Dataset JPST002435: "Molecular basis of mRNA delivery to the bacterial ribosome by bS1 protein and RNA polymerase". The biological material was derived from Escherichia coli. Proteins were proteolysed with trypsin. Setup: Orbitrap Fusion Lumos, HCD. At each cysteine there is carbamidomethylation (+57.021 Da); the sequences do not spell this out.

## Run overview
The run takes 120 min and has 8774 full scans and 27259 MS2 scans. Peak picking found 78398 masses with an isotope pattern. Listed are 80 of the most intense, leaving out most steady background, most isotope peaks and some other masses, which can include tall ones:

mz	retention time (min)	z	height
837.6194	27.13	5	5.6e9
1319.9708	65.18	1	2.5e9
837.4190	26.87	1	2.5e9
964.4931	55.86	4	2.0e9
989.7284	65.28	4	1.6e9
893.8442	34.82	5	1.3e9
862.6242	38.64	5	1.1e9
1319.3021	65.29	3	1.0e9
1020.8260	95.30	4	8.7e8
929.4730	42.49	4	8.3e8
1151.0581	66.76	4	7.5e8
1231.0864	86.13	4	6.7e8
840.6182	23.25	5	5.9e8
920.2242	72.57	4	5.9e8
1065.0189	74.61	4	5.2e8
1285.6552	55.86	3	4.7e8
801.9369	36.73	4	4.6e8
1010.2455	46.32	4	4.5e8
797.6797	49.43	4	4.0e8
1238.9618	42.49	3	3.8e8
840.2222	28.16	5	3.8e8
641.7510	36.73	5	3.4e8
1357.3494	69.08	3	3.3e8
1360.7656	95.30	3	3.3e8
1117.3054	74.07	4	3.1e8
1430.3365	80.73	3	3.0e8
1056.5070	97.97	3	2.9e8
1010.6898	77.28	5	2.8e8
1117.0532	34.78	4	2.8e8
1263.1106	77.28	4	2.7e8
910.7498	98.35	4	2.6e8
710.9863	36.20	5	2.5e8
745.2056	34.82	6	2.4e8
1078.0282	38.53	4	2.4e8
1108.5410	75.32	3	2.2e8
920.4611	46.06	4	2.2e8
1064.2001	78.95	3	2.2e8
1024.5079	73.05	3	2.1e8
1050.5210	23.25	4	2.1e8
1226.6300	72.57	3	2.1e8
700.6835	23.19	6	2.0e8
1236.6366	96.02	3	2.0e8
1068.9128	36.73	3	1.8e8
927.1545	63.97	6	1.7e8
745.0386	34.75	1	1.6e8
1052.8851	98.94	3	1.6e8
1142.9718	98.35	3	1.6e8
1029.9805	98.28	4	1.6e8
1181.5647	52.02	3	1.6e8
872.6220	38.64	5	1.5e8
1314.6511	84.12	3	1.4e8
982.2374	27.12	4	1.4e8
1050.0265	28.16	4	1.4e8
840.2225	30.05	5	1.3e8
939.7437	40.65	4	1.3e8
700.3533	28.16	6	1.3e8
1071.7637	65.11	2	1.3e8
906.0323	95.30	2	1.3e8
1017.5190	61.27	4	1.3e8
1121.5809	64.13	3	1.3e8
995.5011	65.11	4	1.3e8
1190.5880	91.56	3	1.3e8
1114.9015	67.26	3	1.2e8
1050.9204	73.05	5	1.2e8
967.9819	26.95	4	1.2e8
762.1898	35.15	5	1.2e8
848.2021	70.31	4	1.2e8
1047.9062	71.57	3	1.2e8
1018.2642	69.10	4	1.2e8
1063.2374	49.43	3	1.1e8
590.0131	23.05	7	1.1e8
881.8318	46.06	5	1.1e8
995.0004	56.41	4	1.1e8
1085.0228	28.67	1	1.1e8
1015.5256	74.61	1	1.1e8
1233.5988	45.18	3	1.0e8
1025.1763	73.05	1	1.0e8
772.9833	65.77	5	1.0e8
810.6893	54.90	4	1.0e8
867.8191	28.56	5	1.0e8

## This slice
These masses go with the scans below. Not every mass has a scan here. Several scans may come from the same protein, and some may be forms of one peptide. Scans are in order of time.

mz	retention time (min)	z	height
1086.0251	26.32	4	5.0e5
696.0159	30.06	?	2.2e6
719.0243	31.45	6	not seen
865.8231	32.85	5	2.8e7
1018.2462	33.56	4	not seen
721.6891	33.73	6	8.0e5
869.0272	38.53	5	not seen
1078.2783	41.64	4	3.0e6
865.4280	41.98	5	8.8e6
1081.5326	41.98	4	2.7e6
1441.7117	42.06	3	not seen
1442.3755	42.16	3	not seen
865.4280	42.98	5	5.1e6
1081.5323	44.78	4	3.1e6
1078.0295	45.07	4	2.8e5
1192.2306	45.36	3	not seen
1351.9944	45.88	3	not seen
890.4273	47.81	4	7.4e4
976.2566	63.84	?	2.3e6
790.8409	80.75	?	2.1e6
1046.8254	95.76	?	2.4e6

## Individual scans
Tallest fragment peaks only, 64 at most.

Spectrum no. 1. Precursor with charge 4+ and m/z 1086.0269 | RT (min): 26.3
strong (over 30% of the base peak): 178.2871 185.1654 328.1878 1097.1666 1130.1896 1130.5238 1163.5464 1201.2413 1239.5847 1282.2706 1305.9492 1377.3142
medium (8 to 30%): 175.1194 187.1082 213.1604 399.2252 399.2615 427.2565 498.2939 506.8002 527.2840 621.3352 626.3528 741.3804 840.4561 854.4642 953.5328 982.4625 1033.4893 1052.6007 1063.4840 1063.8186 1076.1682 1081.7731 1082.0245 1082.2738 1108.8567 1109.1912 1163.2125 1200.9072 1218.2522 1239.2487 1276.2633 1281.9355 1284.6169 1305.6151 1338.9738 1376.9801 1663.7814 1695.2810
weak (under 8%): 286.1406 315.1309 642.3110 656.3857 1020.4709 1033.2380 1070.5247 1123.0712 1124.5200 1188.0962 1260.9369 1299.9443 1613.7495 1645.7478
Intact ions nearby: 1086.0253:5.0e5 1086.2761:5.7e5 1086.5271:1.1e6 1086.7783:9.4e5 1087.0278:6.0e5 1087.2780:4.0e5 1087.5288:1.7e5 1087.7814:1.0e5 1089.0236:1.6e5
Top candidate: LVDVAQDLVVTEDDCGTHEGIM(ox)M(ox)TPVIEGGDVKEPLRDR (prob. 90%)
Fragment ions:
1130.5238	y30^3 M+1
1305.9492	y35^3 M+1
328.1878	b3
1377.3142	y37^3 M+1
1282.2706	y34^3 M+1
1097.1666	y29^3
185.1654	a2
1130.1896	y30^3
1082.2738	prec-NH3^4 M+2
427.2565	b4
1305.6151	y35^3
213.1604	b2
498.2939	b5
399.2615	a4
1063.8186	y28^3 M+1
1082.0245	prec-NH3^4 M+1
854.4642	b8
741.3804	b7
953.5328	b9
1281.9355	y34^3
1163.2125	y31^3
626.3528	b6
175.1194	y1
840.4561	y15^2
1376.9801	y37^3
506.8002	y8^2
399.2252	internal-VIEG
1239.2487	y33^3
1052.6007	b10
1081.7731	prec-NH3^4
621.3352	y11^2
1063.4840	y28^3
1200.9072	y32^3
286.1406	internal-DVA
1020.4709	y27^3
656.3857	y5
1123.0712	y20^2
315.1309	internal-AQD

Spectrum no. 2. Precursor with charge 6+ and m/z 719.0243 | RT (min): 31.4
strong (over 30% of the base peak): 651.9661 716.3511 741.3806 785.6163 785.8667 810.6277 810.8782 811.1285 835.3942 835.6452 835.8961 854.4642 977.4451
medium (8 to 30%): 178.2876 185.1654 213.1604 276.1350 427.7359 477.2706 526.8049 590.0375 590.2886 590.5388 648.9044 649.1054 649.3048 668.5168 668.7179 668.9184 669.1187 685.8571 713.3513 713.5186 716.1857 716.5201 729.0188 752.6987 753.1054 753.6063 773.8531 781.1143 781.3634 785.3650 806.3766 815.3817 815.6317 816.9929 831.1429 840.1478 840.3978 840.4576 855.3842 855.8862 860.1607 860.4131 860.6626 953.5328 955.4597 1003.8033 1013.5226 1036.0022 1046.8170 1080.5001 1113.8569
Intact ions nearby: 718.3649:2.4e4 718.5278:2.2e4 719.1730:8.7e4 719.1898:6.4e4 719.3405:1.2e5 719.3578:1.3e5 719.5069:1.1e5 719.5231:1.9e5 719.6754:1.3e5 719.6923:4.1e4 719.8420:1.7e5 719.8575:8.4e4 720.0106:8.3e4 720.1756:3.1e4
Relative to scan 1, the neutral mass is about 31.98 Da lighter. The peaks in common include that scan's b2, b7, b8, b9 and y15^2.
Top candidate: LVDVAQDLVVTEDDCGTHEGIMMTPVIEGGDVKEPLRDR (prob. 60%)
Fragment ions:
854.4642	b8
741.3806	b7
716.3511	prec-NH3^6 M+1
716.5201	prec-NH3^6 M+2
953.5328	b9
840.4576	y15^2
185.1654	a2
716.1857	prec-NH3^6
213.1604	b2
685.8571	y12^2

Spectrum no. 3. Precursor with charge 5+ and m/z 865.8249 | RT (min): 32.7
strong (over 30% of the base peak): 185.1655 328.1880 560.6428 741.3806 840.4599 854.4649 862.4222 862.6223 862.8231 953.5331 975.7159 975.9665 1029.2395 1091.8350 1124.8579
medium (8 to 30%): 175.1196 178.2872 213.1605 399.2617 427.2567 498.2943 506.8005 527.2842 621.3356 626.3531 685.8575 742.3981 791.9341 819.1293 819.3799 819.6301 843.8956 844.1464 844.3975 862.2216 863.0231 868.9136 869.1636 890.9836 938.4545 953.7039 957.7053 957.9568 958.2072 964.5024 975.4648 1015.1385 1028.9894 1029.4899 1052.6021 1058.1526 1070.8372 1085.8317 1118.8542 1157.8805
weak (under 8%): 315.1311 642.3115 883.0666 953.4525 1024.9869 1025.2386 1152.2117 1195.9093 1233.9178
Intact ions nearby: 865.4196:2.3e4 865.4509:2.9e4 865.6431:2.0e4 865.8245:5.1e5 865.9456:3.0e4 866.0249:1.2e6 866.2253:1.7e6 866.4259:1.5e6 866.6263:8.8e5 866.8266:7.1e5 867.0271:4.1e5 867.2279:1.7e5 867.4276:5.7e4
Relative to scan 1, the neutral mass is about 15.99 Da lighter. Recurring here: that scan's b7, b8, b9, b10, y1, y8^2, y11^2 and y15^2. Moved by the same mass, divided by the ion's charge: that scan's y27^3 to 1015.1385, y28^3 to 1058.1526, y29^3 to 1091.8350, y30^3 to 1124.8579, y31^3 to 1157.8805.
Top candidate: LVDVAQDLVVTEDDCGTHEGIMM(ox)TPVIEGGDVKEPLRDR (prob. 90%); or LVDVAQDLVVTEDDCGTHEGIM(ox)MTPVIEGGDVKEPLRDR (prob. 10%)
The site of the modification is ambiguous.
Fragment ions, taking the likeliest candidate:
840.4599	y15^2
1091.8350	y29^3
1124.8579	y30^3
862.8231	prec-NH3^5 M+2
185.1655	a2
741.3806	b7
862.4222	prec-NH3^5
854.4649	b8
328.1880	b3
560.6428	y15^3
953.5331	b9
862.6223	prec-NH3^5 M+1
213.1605	b2
1058.1526	y28^3
742.3981	y13^2
863.0231	prec-NH3^5 M+3
1015.1385	y27^3
890.9836	y16^2
685.8575	y12^2
427.2567	b4
1157.8805	y31^3
621.3356	y11^2
498.2943	b5
506.8005	y8^2
1052.6021	b10
399.2617	a4
626.3531	b6
175.1196	y1
862.2216	prec-H2O^5
791.9341	y14^2
964.5024	y17^2
938.4545	y25^3
1233.9178	y33^3
315.1311	internal-AQD

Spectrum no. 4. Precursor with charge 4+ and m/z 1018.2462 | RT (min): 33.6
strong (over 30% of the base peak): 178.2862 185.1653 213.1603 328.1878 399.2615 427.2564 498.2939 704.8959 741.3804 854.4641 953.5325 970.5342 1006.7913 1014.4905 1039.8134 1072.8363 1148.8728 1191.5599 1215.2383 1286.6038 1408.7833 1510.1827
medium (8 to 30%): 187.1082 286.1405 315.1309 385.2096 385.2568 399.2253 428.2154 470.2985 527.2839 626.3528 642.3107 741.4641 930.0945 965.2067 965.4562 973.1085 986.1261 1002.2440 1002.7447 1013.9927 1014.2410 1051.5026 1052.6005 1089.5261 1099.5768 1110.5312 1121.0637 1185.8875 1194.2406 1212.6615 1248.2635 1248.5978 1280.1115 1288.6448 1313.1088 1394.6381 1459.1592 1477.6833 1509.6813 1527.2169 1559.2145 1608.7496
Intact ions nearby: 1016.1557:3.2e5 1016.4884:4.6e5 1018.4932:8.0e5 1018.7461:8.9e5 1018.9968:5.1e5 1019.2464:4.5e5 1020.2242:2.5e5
Relative to scan 3, the neutral mass is about 255.13 Da lighter. Shared peaks include scan 3's b3, b4, b5, b6, b7, b8, b9 and b10. Moved by the same mass, divided by the ion's charge: that scan's y27^3 to 930.0945 (y25^3 here), y28^3 to 973.1085 (y26^3 here), y29^3 to 1006.7913 (y27^3 here), y30^3 to 1039.8134 (y28^3 here), y31^3 to 1072.8363 (y29^3 here).
Top candidate: LVDVAQDLVVTEDDCGTHEGIM(ox)M(ox)TPVIEGGDVKEPLR (prob. 90%)
Fragment ions:
328.1878	b3
1039.8134	y28^3
1215.2383	y33^3
1286.6038	y35^3
1006.7913	y27^3
185.1653	a2
1072.8363	y29^3
1148.8728	y31^3
213.1603	b2
1191.5599	y32^3
1408.7833	y13
427.2564	b4
1510.1827	y27^2 M+1
953.5325	b9
741.3804	b7
399.2615	a4
498.2939	b5
1014.4905	prec-NH3^4 M+2
970.5342	y9
854.4641	b8
704.8959	y13^2
1248.5978	y34^3 M+1
1110.5312	y30^3
1099.5768	y10
1212.6615	y11
626.3528	b6
1559.2145	y28^2
399.2253	internal-VIEG
1052.6005	b10
1509.6813	y27^2
1014.2410	prec-NH3^4 M+1
973.1085	y26^3
965.4562	y35^4 M+1
1013.9927	prec-NH3^4
741.4641	y6
385.2568	y3
315.1309	internal-AQD
930.0945	y25^3
1477.6833	b27-NH3^2
1527.2169	y28-CH4SO^2
965.2067	y35^4
428.2154	internal-AQDL
286.1405	internal-DVA
1608.7496	y29^2
1002.2440	prec-CH4SO^4
1459.1592	y26^2
1248.2635	y34^3
470.2985	a5
1394.6381	y25^2
385.2096	internal-VDVA

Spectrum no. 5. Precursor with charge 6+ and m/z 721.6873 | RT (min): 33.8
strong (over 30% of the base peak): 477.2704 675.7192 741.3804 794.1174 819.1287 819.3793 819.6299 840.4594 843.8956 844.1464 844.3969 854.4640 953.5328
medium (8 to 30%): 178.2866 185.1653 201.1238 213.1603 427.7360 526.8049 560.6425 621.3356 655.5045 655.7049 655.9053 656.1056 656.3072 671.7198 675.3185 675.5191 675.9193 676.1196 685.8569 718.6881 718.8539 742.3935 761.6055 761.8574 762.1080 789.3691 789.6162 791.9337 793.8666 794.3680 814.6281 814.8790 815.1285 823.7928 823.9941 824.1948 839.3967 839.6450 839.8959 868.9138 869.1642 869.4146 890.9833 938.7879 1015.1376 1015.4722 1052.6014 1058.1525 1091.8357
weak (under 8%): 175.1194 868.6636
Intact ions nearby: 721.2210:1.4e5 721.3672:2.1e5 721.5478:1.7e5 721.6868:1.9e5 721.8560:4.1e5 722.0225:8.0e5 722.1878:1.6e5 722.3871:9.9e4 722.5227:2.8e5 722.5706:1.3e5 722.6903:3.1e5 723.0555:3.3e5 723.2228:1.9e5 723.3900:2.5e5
Top candidate: LVDVAQDLVVTEDDCGTHEGIMM(ox)TPVIEGGDVKEPLRDR (prob. 45%); or LVDVAQDLVVTEDDCGTHEGIM(ox)MTPVIEGGDVKEPLRDR (prob. 40%)
The site of the modification is ambiguous.
Fragment ions, taking the likeliest candidate:
840.4594	y15^2
854.4640	b8
741.3804	b7
953.5328	b9
185.1653	a2
560.6425	y15^3
1015.4722	y27^3 M+1
1058.1525	y28^3
742.3935	y13^2
890.9833	y16^2
213.1603	b2
621.3356	y11^2
685.8569	y12^2
1091.8357	y29^3
1015.1376	y27^3
718.8539	prec-NH3^6
791.9337	y14^2
1052.6014	b10
718.6881	prec-H2O^6
175.1194	y1

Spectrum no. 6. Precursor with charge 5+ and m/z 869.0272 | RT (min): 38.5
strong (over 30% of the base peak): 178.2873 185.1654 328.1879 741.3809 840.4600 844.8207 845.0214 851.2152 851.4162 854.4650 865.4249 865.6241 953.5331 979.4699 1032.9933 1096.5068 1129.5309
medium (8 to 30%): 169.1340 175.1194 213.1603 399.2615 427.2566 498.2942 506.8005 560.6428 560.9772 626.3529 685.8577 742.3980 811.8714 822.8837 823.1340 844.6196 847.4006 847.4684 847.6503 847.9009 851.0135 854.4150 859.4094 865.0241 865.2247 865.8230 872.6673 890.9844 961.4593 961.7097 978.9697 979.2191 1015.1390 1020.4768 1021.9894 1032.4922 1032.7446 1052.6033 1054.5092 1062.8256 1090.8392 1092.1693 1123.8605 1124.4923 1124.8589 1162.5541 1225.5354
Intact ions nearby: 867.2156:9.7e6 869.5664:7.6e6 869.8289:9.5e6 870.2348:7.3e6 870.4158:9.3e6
The same neutral mass as scan 1, at another charge, but 12 min later. Recurring here: that scan's b7, b8, b9, b10, y1, y8^2, y15^2 and y27^3.
Top candidate: LVDVAQDLVVTEDDCGTHEGIM(ox)M(ox)TPVIEGGDVKEPLRDR (prob. 90%)
Fragment ions:
840.4600	y15^2
865.6241	prec-NH3^5
953.5331	b9
185.1654	a2
328.1879	b3
854.4650	b8
741.3809	b7
865.4249	prec-H2O^5
560.9772	y15^3 M+1
213.1603	b2
742.3980	y13^2
560.6428	y15^3
865.8230	prec-NH3^5 M+1
427.2566	b4
685.8577	y12^2
890.9844	y16^2
498.2942	b5
1020.4768	y27^3
626.3529	b6
175.1194	y1
506.8005	y8^2
399.2615	a4
1052.6033	b10

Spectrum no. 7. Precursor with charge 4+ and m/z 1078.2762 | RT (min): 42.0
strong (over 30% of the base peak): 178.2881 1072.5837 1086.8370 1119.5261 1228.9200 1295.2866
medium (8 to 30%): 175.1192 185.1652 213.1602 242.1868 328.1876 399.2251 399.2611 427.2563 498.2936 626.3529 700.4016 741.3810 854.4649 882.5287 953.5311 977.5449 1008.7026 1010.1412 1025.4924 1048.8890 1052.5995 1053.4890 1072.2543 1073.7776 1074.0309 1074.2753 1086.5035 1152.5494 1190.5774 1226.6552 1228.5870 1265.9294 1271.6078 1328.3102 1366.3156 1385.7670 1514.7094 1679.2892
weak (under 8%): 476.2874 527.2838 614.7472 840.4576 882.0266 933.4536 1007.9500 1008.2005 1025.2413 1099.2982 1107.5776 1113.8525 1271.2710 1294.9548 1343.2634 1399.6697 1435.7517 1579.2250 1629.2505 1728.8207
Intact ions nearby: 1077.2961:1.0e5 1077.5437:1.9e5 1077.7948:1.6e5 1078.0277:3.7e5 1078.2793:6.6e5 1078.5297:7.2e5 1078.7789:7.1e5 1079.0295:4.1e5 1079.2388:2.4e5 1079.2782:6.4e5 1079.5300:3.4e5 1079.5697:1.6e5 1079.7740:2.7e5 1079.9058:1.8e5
Top candidate: unknown

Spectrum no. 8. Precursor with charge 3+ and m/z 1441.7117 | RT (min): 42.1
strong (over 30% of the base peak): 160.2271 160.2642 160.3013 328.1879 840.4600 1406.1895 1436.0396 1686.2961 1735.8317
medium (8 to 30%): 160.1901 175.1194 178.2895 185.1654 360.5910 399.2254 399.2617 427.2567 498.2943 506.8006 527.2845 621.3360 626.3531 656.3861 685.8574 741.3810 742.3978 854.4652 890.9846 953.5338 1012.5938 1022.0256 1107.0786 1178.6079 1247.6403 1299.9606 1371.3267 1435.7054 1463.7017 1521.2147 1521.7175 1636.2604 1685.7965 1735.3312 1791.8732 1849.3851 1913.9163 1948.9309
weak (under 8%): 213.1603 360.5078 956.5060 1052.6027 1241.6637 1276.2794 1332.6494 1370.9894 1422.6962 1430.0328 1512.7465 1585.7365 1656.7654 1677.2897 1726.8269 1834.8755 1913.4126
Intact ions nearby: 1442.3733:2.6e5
Against scan 3, the neutral mass is about 1.97 Da lighter. Recurring here: scan 3's b10, y1, y8^2, y11^2, y12^2, y13^2, y15^2 and y16^2.
Top candidate: LVDVAQDLVVTEDDCGTHE(me)GIMMTPVIEGGDVKEPLRDR (prob. 90%)
Fragment ions:
1686.2961	y30^2 M+1
1436.0396	prec-NH3^3
840.4600	y15^2
1735.8317	y31^2 M+1
328.1879	b3
1406.1895	y25^2
1685.7965	y30^2
1463.7017	y26^2
1636.2604	y29^2
175.1194	y1
741.3810	b7
621.3360	y11^2
1371.3267	y37^3 M+1
1435.7054	prec-H2O^3
890.9846	y16^2
854.4652	b8
1913.9163	y34^2 M+1
506.8006	y8^2
1521.7175	y27^2 M+1
1022.0256	y18^2
685.8574	y12^2
953.5338	b9
1012.5938	y8
1735.3312	y31^2
1791.8732	y32^2
656.3861	y5
399.2617	a4
427.2567	b4
742.3978	y13^2
1107.0786	y20^2
498.2943	b5
1948.9309	y35^2
1849.3851	y33^2
1178.6079	y21^2
399.2254	internal-VIEG
185.1654	a2
626.3531	b6
1521.2147	y27^2
1332.6494	y36^3
1585.7365	y28^2
956.5060	y17^2
1052.6027	b10
213.1603	b2
1512.7465	b14
1370.9894	y37^3
1241.6637	y11
1677.2897	y30-NH3^2
1913.4126	y34^2
1726.8269	y31-NH3^2

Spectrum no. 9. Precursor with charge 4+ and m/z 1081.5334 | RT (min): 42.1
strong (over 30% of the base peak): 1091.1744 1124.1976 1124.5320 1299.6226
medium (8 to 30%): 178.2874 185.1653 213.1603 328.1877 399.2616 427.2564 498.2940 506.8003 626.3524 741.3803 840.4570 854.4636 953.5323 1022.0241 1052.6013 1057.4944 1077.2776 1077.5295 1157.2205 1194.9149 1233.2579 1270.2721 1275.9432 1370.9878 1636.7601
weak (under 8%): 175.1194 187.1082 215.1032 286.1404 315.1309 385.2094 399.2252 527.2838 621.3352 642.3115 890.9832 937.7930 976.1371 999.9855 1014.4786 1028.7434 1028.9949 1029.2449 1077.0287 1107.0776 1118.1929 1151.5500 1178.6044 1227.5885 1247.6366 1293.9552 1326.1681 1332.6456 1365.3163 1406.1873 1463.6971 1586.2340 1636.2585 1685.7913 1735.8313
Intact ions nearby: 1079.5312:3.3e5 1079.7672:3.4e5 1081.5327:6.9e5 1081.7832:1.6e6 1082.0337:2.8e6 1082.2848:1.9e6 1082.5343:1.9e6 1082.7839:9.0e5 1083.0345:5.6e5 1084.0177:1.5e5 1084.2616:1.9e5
The same neutral mass as scan 8, in a different charge state and at about the same time. Recurring here: scan 8's y20^2, y21^2, y25^2, y26^2, y29^2, y30^2, y36^3 and y37^3.
Top candidate: LVDVAQDLVVTEDDCGTHE(me)GIMMTPVIEGGDVKEPLRDR (prob. 90%)
Fragment ions:
1124.5320	y30^3 M+1
1124.1976	y30^3
1091.1744	y29^3
1299.6226	y35^3
1157.2205	y31^3
328.1877	b3
1233.2579	y33^3
1275.9432	y34^3
1370.9878	y37^3
953.5323	b9
185.1653	a2
1077.5295	prec-NH3^4 M+1
427.2564	b4
854.4636	b8
1194.9149	y32^3
213.1603	b2
741.3803	b7
399.2616	a4
1057.4944	y28^3
840.4570	y15^2
1636.7601	y29^2 M+1
498.2940	b5
1052.6013	b10
506.8003	y8^2
1077.2776	prec-NH3^4
626.3524	b6
1022.0241	y18^2
399.2252	internal-VIEG
175.1194	y1
1014.4786	y27^3
621.3352	y11^2
1107.0776	y20^2
1406.1873	y25^2
1178.6044	y21^2
1636.2585	y29^2
890.9832	y16^2
315.1309	internal-AQD
1685.7913	y30^2
1463.6971	y26^2
937.7930	y25^3
215.1032	internal-VD
1077.0287	prec-H2O^4
286.1404	internal-DVA
1332.6456	y36^3
187.1082	internal-VD-CO
385.2094	internal-VDVA
976.1371	y26^3
1326.1681	y24^2

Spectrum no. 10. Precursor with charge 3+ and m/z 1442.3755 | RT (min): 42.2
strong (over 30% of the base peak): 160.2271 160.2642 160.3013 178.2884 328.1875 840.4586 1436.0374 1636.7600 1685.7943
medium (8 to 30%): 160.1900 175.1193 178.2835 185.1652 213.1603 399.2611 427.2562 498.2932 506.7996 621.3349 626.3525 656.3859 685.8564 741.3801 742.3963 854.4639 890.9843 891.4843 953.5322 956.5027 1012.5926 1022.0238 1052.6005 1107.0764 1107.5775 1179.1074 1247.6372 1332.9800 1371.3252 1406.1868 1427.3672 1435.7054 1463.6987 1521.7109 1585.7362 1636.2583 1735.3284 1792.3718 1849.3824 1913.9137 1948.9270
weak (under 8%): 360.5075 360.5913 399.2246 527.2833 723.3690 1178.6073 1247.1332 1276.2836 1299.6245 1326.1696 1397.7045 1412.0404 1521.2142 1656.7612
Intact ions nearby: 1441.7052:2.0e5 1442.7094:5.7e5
Same neutral mass as scan 3, at another charge, but 9 min later. A modification may sit on another residue here, which would move the fragments between the two sites. The peaks in common include scan 3's b10, y1, y8^2, y11^2, y12^2, y13^2, y15^2 and y16^2.
Top candidate: LVDVAQDLVVTEDDCGTHEGIM(ox)MTPVIEGGDVKEPLRDR (prob. 75%); or LVDVAQDLVVTEDDCGTHEGIMM(ox)TPVIEGGDVKEPLRDR (prob. 10%); or LVDVAQDLVVTEDDCGTH(ox)EGIMMTPVIEGGDVKEPLRDR (prob. 10%)
The site of the modification is ambiguous.
Fragment ions, taking the likeliest candidate:
840.4586	y15^2
328.1875	b3
175.1193	y1
741.3801	b7
621.3349	y11^2
953.5322	b9
891.4843	y16^2 M+1
1012.5926	y8
854.4639	b8
890.9843	y16^2
506.7996	y8^2
399.2611	a4
185.1652	a2
427.2562	b4
656.3859	y5
742.3963	y13^2
685.8564	y12^2
498.2932	b5
213.1603	b2
956.5027	y17^2
1052.6005	b10
626.3525	b6
399.2246	internal-VIEG
723.3690	b7-H2O

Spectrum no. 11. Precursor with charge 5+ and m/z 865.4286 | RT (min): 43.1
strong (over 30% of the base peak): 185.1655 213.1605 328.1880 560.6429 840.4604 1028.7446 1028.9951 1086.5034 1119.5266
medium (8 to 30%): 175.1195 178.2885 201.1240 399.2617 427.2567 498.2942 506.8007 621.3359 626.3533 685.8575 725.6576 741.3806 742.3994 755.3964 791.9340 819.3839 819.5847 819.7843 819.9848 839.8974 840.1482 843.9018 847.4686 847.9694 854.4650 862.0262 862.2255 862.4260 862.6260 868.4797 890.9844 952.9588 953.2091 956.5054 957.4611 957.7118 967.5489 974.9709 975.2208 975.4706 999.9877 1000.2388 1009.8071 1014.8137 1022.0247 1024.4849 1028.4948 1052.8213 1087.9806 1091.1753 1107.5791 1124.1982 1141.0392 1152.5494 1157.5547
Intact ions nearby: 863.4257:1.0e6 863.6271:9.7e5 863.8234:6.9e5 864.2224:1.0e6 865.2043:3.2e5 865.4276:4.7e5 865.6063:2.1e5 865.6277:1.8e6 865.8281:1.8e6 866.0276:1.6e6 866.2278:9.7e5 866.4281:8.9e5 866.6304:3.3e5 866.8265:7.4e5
Top candidate: no confident match

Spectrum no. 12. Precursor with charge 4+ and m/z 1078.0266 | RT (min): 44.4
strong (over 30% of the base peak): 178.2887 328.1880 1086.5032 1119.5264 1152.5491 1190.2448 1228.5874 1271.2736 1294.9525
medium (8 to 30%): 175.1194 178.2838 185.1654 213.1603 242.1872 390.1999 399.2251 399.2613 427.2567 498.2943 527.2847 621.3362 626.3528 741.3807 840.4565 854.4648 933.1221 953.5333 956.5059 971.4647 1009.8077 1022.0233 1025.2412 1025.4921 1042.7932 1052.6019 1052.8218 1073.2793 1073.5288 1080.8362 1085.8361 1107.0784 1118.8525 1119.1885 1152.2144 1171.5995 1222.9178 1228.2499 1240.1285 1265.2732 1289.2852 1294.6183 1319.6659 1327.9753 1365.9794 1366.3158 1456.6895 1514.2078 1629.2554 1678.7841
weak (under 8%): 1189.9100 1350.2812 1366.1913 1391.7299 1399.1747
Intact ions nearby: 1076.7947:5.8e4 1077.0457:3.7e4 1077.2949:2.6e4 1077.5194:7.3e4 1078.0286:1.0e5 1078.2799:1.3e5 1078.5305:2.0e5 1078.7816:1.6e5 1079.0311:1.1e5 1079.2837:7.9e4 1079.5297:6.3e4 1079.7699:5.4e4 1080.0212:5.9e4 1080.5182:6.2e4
Compared with scan 9, this peptide measures about 14.03 Da lighter. The peaks in common include scan 9's b8, b9, b10, y1, y11^2, y15^2, y18^2 and y20^2. Moved by the same mass, divided by the ion's charge: that scan's y21^2 to 1171.5995, y25^2 to 1399.1747, y25^3 to 933.1221, y26^2 to 1456.6895, y26^3 to 971.4647.
Top candidate: LVDVAQDLVVTEDDCGTHEGIMMTPVIEGGDVKEPLRDR (prob. 99%)
Fragment ions:
1119.5264	y30^3
328.1880	b3
1152.5491	y31^3
1086.5032	y29^3
1271.2736	y34^3
1294.9525	y35^3
1228.5874	y33^3
1190.2448	y32^3
1366.3158	y37^3
185.1654	a2
498.2943	b5
427.2567	b4
953.5333	b9
213.1603	b2
840.4565	y15^2
741.3807	b7
1073.5288	prec-H2O^4
1052.8218	y28^3
399.2613	a4
854.4648	b8
1009.8077	y27^3
933.1221	y25^3
399.2251	internal-VIEG
1678.7841	y30^2
1052.6019	b10
1327.9753	y36^3
626.3528	b6
1629.2554	y29^2
1022.0233	y18^2
1107.0784	y20^2
971.4647	y26^3
1456.6895	y26^2
175.1194	y1
1171.5995	y21^2
1514.2078	y27^2
956.5059	y17^2
621.3362	y11^2
1240.1285	y22^2
1399.1747	y25^2

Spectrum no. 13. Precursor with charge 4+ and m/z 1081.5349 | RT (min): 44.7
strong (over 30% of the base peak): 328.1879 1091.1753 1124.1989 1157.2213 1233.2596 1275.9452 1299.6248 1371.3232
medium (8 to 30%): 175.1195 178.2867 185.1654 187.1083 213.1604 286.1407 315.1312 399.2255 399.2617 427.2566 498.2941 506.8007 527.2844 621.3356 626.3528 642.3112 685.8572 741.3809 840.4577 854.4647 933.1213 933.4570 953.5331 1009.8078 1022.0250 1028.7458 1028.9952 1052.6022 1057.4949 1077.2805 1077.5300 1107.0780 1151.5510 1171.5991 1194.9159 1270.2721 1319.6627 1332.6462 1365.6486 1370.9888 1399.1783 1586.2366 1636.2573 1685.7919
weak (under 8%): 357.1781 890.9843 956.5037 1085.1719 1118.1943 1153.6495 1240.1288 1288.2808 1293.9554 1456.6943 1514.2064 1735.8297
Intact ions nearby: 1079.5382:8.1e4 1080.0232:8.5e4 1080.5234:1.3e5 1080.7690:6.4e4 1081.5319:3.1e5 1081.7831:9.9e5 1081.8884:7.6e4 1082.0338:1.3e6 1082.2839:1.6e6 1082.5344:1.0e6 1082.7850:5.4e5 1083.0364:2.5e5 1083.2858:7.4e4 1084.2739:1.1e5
The same neutral mass as scan 8, in a different charge state, but 3 min later. A modification may sit on another residue here, which would move the fragments between the two sites. The peaks in common include scan 8's y16^2, y17^2, y18^2, y20^2, y29^2, y30^2, y36^3 and y37^3.
Top candidate: LVDVAQDLVVTE(me)DDCGTHEGIMMTPVIEGGDVKEPLRDR (prob. 80%); or LVDVAQDLVVTED(me)DCGTHEGIMMTPVIEGGDVKEPLRDR (prob. 5%)
The site of the modification is ambiguous.
Fragment ions, taking the likeliest candidate:
1124.1989	y30^3
1091.1753	y29^3
1371.3232	y37^3 M+1
328.1879	b3
1157.2213	y31^3
1299.6248	y35^3
1233.2596	y33^3
1275.9452	y34^3
1077.5300	prec-NH3^4 M+1
854.4647	b8
427.2566	b4
185.1654	a2
953.5331	b9
741.3809	b7
213.1604	b2
840.4577	y15^2
1194.9159	y32^3
498.2941	b5
1057.4949	y28^3
399.2617	a4
1077.2805	prec-NH3^4
1370.9888	y37^3
1107.0780	y20^2
933.4570	y25^3 M+1
175.1195	y1
626.3528	b6
1052.6022	b10
1636.2573	y29^2
1685.7919	y30^2
506.8007	y8^2
1022.0250	y18^2
1009.8078	y27^3
399.2255	internal-VIEG
621.3356	y11^2
1171.5991	y21^2
1399.1783	y25^2
315.1312	internal-AQD
1332.6462	y36^3
286.1407	internal-DVA
933.1213	y25^3
685.8572	y12^2
1514.2064	y27^2
890.9843	y16^2
357.1781	internal-QDL
1153.6495	b11
956.5037	y17^2
1240.1288	y22^2
1456.6943	y26^2

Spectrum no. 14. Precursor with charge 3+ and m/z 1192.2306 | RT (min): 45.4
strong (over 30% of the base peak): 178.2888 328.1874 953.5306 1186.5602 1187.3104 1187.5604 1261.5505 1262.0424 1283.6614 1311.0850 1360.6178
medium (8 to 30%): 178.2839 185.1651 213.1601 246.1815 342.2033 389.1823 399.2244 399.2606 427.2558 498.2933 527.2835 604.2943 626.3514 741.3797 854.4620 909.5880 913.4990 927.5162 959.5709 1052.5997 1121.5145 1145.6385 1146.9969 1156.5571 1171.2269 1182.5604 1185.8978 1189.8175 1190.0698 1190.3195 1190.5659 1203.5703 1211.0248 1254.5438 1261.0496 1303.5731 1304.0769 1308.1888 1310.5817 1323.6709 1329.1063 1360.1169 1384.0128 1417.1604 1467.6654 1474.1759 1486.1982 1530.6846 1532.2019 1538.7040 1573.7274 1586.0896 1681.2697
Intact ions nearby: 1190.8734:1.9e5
Relative to scan 4, the neutral mass is about 495.29 Da lighter. Shared peaks include that scan's b3, b4, b5, b6, b7, b8, b9 and b10. Moved by the same mass, divided by the ion's charge: that scan's y6 to 246.1815 (y2 here), y10 to 604.2943 (y6 here), y13 to 913.4990 (y9 here), y25^2 to 1146.9969 (y21^2 here), y27^2 to 1262.0424 (y23^2 here).
Top candidate: LVDVAQDLVVTEDDCGTHEGIM(ox)M(ox)TPVIEGGDVK (prob. 90%)
Fragment ions:
1262.0424	y23^2
328.1874	b3
1186.5602	prec-NH3^3
953.5306	b9
185.1651	a2
854.4620	b8
741.3797	b7
913.4990	y9
498.2933	b5
427.2558	b4
1530.6846	y28-NH3^2
213.1601	b2
399.2606	a4
1052.5997	b10
626.3514	b6
604.2943	y6
1146.9969	y21^2
399.2244	internal-VIEG
1486.1982	b27^2
246.1815	y2
1121.5145	y31^3
342.2033	internal-VIE

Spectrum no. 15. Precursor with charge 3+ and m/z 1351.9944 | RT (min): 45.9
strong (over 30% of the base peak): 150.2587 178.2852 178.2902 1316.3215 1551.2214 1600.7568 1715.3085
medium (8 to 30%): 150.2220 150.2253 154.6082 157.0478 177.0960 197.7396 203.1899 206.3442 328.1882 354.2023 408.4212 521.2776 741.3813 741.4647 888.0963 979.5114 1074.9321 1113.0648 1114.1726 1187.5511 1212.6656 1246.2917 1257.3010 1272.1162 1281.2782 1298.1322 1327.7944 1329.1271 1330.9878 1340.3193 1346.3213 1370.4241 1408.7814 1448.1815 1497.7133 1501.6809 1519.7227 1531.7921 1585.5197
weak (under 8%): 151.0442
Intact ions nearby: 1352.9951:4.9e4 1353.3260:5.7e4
Top candidate: LVDVAQDLVVTEDDCGTHEGIMM(ox)TPVIEGGDVKEPLR (prob. 50%); or LVDVAQDLVVTEDDCGTHEGIM(ox)MTPVIEGGDVKEPLR (prob. 40%)
The site of the modification is ambiguous.
Fragment ions, taking the likeliest candidate:
1551.2214	y28^2
1600.7568	y29^2
1346.3213	prec-NH3^3
328.1882	b3
1329.1271	y24^2
1501.6809	y27^2
1281.2782	y35^3
741.3813	b7
741.4647	y6
1408.7814	y13
979.5114	y18^2
1212.6656	y11

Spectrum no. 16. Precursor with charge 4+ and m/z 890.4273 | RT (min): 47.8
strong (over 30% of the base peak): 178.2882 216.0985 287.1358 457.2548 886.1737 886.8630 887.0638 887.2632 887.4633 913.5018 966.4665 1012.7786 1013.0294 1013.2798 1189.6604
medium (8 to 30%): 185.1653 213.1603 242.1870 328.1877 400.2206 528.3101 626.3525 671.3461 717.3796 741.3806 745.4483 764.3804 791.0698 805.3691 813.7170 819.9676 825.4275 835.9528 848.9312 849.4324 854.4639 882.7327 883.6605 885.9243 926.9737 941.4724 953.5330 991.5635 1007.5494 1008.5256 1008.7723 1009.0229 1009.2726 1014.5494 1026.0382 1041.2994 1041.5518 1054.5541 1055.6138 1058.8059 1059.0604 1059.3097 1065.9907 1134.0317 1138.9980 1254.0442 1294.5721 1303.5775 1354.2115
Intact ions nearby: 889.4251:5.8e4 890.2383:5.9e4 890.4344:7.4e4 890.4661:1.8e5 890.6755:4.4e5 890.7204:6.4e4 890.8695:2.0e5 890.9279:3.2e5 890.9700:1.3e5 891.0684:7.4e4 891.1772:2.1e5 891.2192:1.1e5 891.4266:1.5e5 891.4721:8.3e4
Against scan 14, the neutral mass is about 15.99 Da lighter. The peaks in common include that scan's b2, b3, b6, b7, b8, b9 and y9. Moved by the same mass, divided by the ion's charge: that scan's y21^2 to 1138.9980, y23^2 to 1254.0442.
Top candidate: LVDVAQDLVVTEDDCGTHEGIMM(ox)TPVIEGGDVK (prob. 50%); or LVDVAQDLVVTEDDCGTHEGIM(ox)MTPVIEGGDVK (prob. 40%)
The site of the modification is ambiguous.
Fragment ions, taking the likeliest candidate:
913.5018	y9
886.1737	prec-NH3^4
457.2548	y9^2
885.9243	prec-H2O^4
1254.0442	y23^2
185.1653	a2
328.1877	b3
953.5330	b9
400.2206	y4-H2O
213.1603	b2
1134.0317	b21^2
741.3806	b7
1303.5775	y24^2
717.3796	y7
1014.5494	y10
1138.9980	y21^2
854.4639	b8
626.3525	b6
1294.5721	y24-H2O^2

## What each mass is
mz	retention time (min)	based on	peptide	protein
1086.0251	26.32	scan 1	LVDVAQDLVVTEDDCGTHEGIM(ox)M(ox)TPVIEGGDVKEPLRDR	rpoC
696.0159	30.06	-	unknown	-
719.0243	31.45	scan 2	LVDVAQDLVVTEDDCGTHEGIMMTPVIEGGDVKEPLRDR (uncertain)	rpoC, if the peptide is right
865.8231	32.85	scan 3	LVDVAQDLVVTEDDCGTHEGIMM(ox)TPVIEGGDVKEPLRDR (site uncertain)	rpoC
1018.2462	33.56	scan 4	LVDVAQDLVVTEDDCGTHEGIM(ox)M(ox)TPVIEGGDVKEPLR	rpoC
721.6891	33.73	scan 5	LVDVAQDLVVTEDDCGTHEGIMM(ox)TPVIEGGDVKEPLRDR (site uncertain)	rpoC
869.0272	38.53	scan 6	LVDVAQDLVVTEDDCGTHEGIM(ox)M(ox)TPVIEGGDVKEPLRDR	rpoC
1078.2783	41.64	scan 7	unknown	-
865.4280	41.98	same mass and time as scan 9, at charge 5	LVDVAQDLVVTEDDCGTHE(me)GIMMTPVIEGGDVKEPLRDR	rpoC
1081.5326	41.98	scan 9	LVDVAQDLVVTEDDCGTHE(me)GIMMTPVIEGGDVKEPLRDR	rpoC
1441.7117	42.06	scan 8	LVDVAQDLVVTEDDCGTHE(me)GIMMTPVIEGGDVKEPLRDR	rpoC
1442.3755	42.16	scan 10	LVDVAQDLVVTEDDCGTHEGIM(ox)MTPVIEGGDVKEPLRDR (site uncertain)	rpoC
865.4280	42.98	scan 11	unknown	-
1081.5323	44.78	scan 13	LVDVAQDLVVTE(me)DDCGTHEGIMMTPVIEGGDVKEPLRDR (site uncertain)	rpoC
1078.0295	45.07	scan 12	LVDVAQDLVVTEDDCGTHEGIMMTPVIEGGDVKEPLRDR	rpoC
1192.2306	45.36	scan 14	LVDVAQDLVVTEDDCGTHEGIM(ox)M(ox)TPVIEGGDVK	rpoC
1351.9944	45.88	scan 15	LVDVAQDLVVTEDDCGTHEGIMM(ox)TPVIEGGDVKEPLR (site uncertain)	rpoC
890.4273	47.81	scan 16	LVDVAQDLVVTEDDCGTHEGIMM(ox)TPVIEGGDVK (site uncertain)	rpoC
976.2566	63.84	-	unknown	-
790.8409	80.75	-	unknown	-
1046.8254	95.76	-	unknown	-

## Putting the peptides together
- Scans 1, 3, 4, 5, 6, 8, 9, 10, 12, 13, 14, 15 and 16: 3 peptides of DNA-directed RNA polymerase subunit beta' (rpoC, P0A8T8). These scans cover residues 800-838 of its 1407 residues. Scan 2 may belong here too.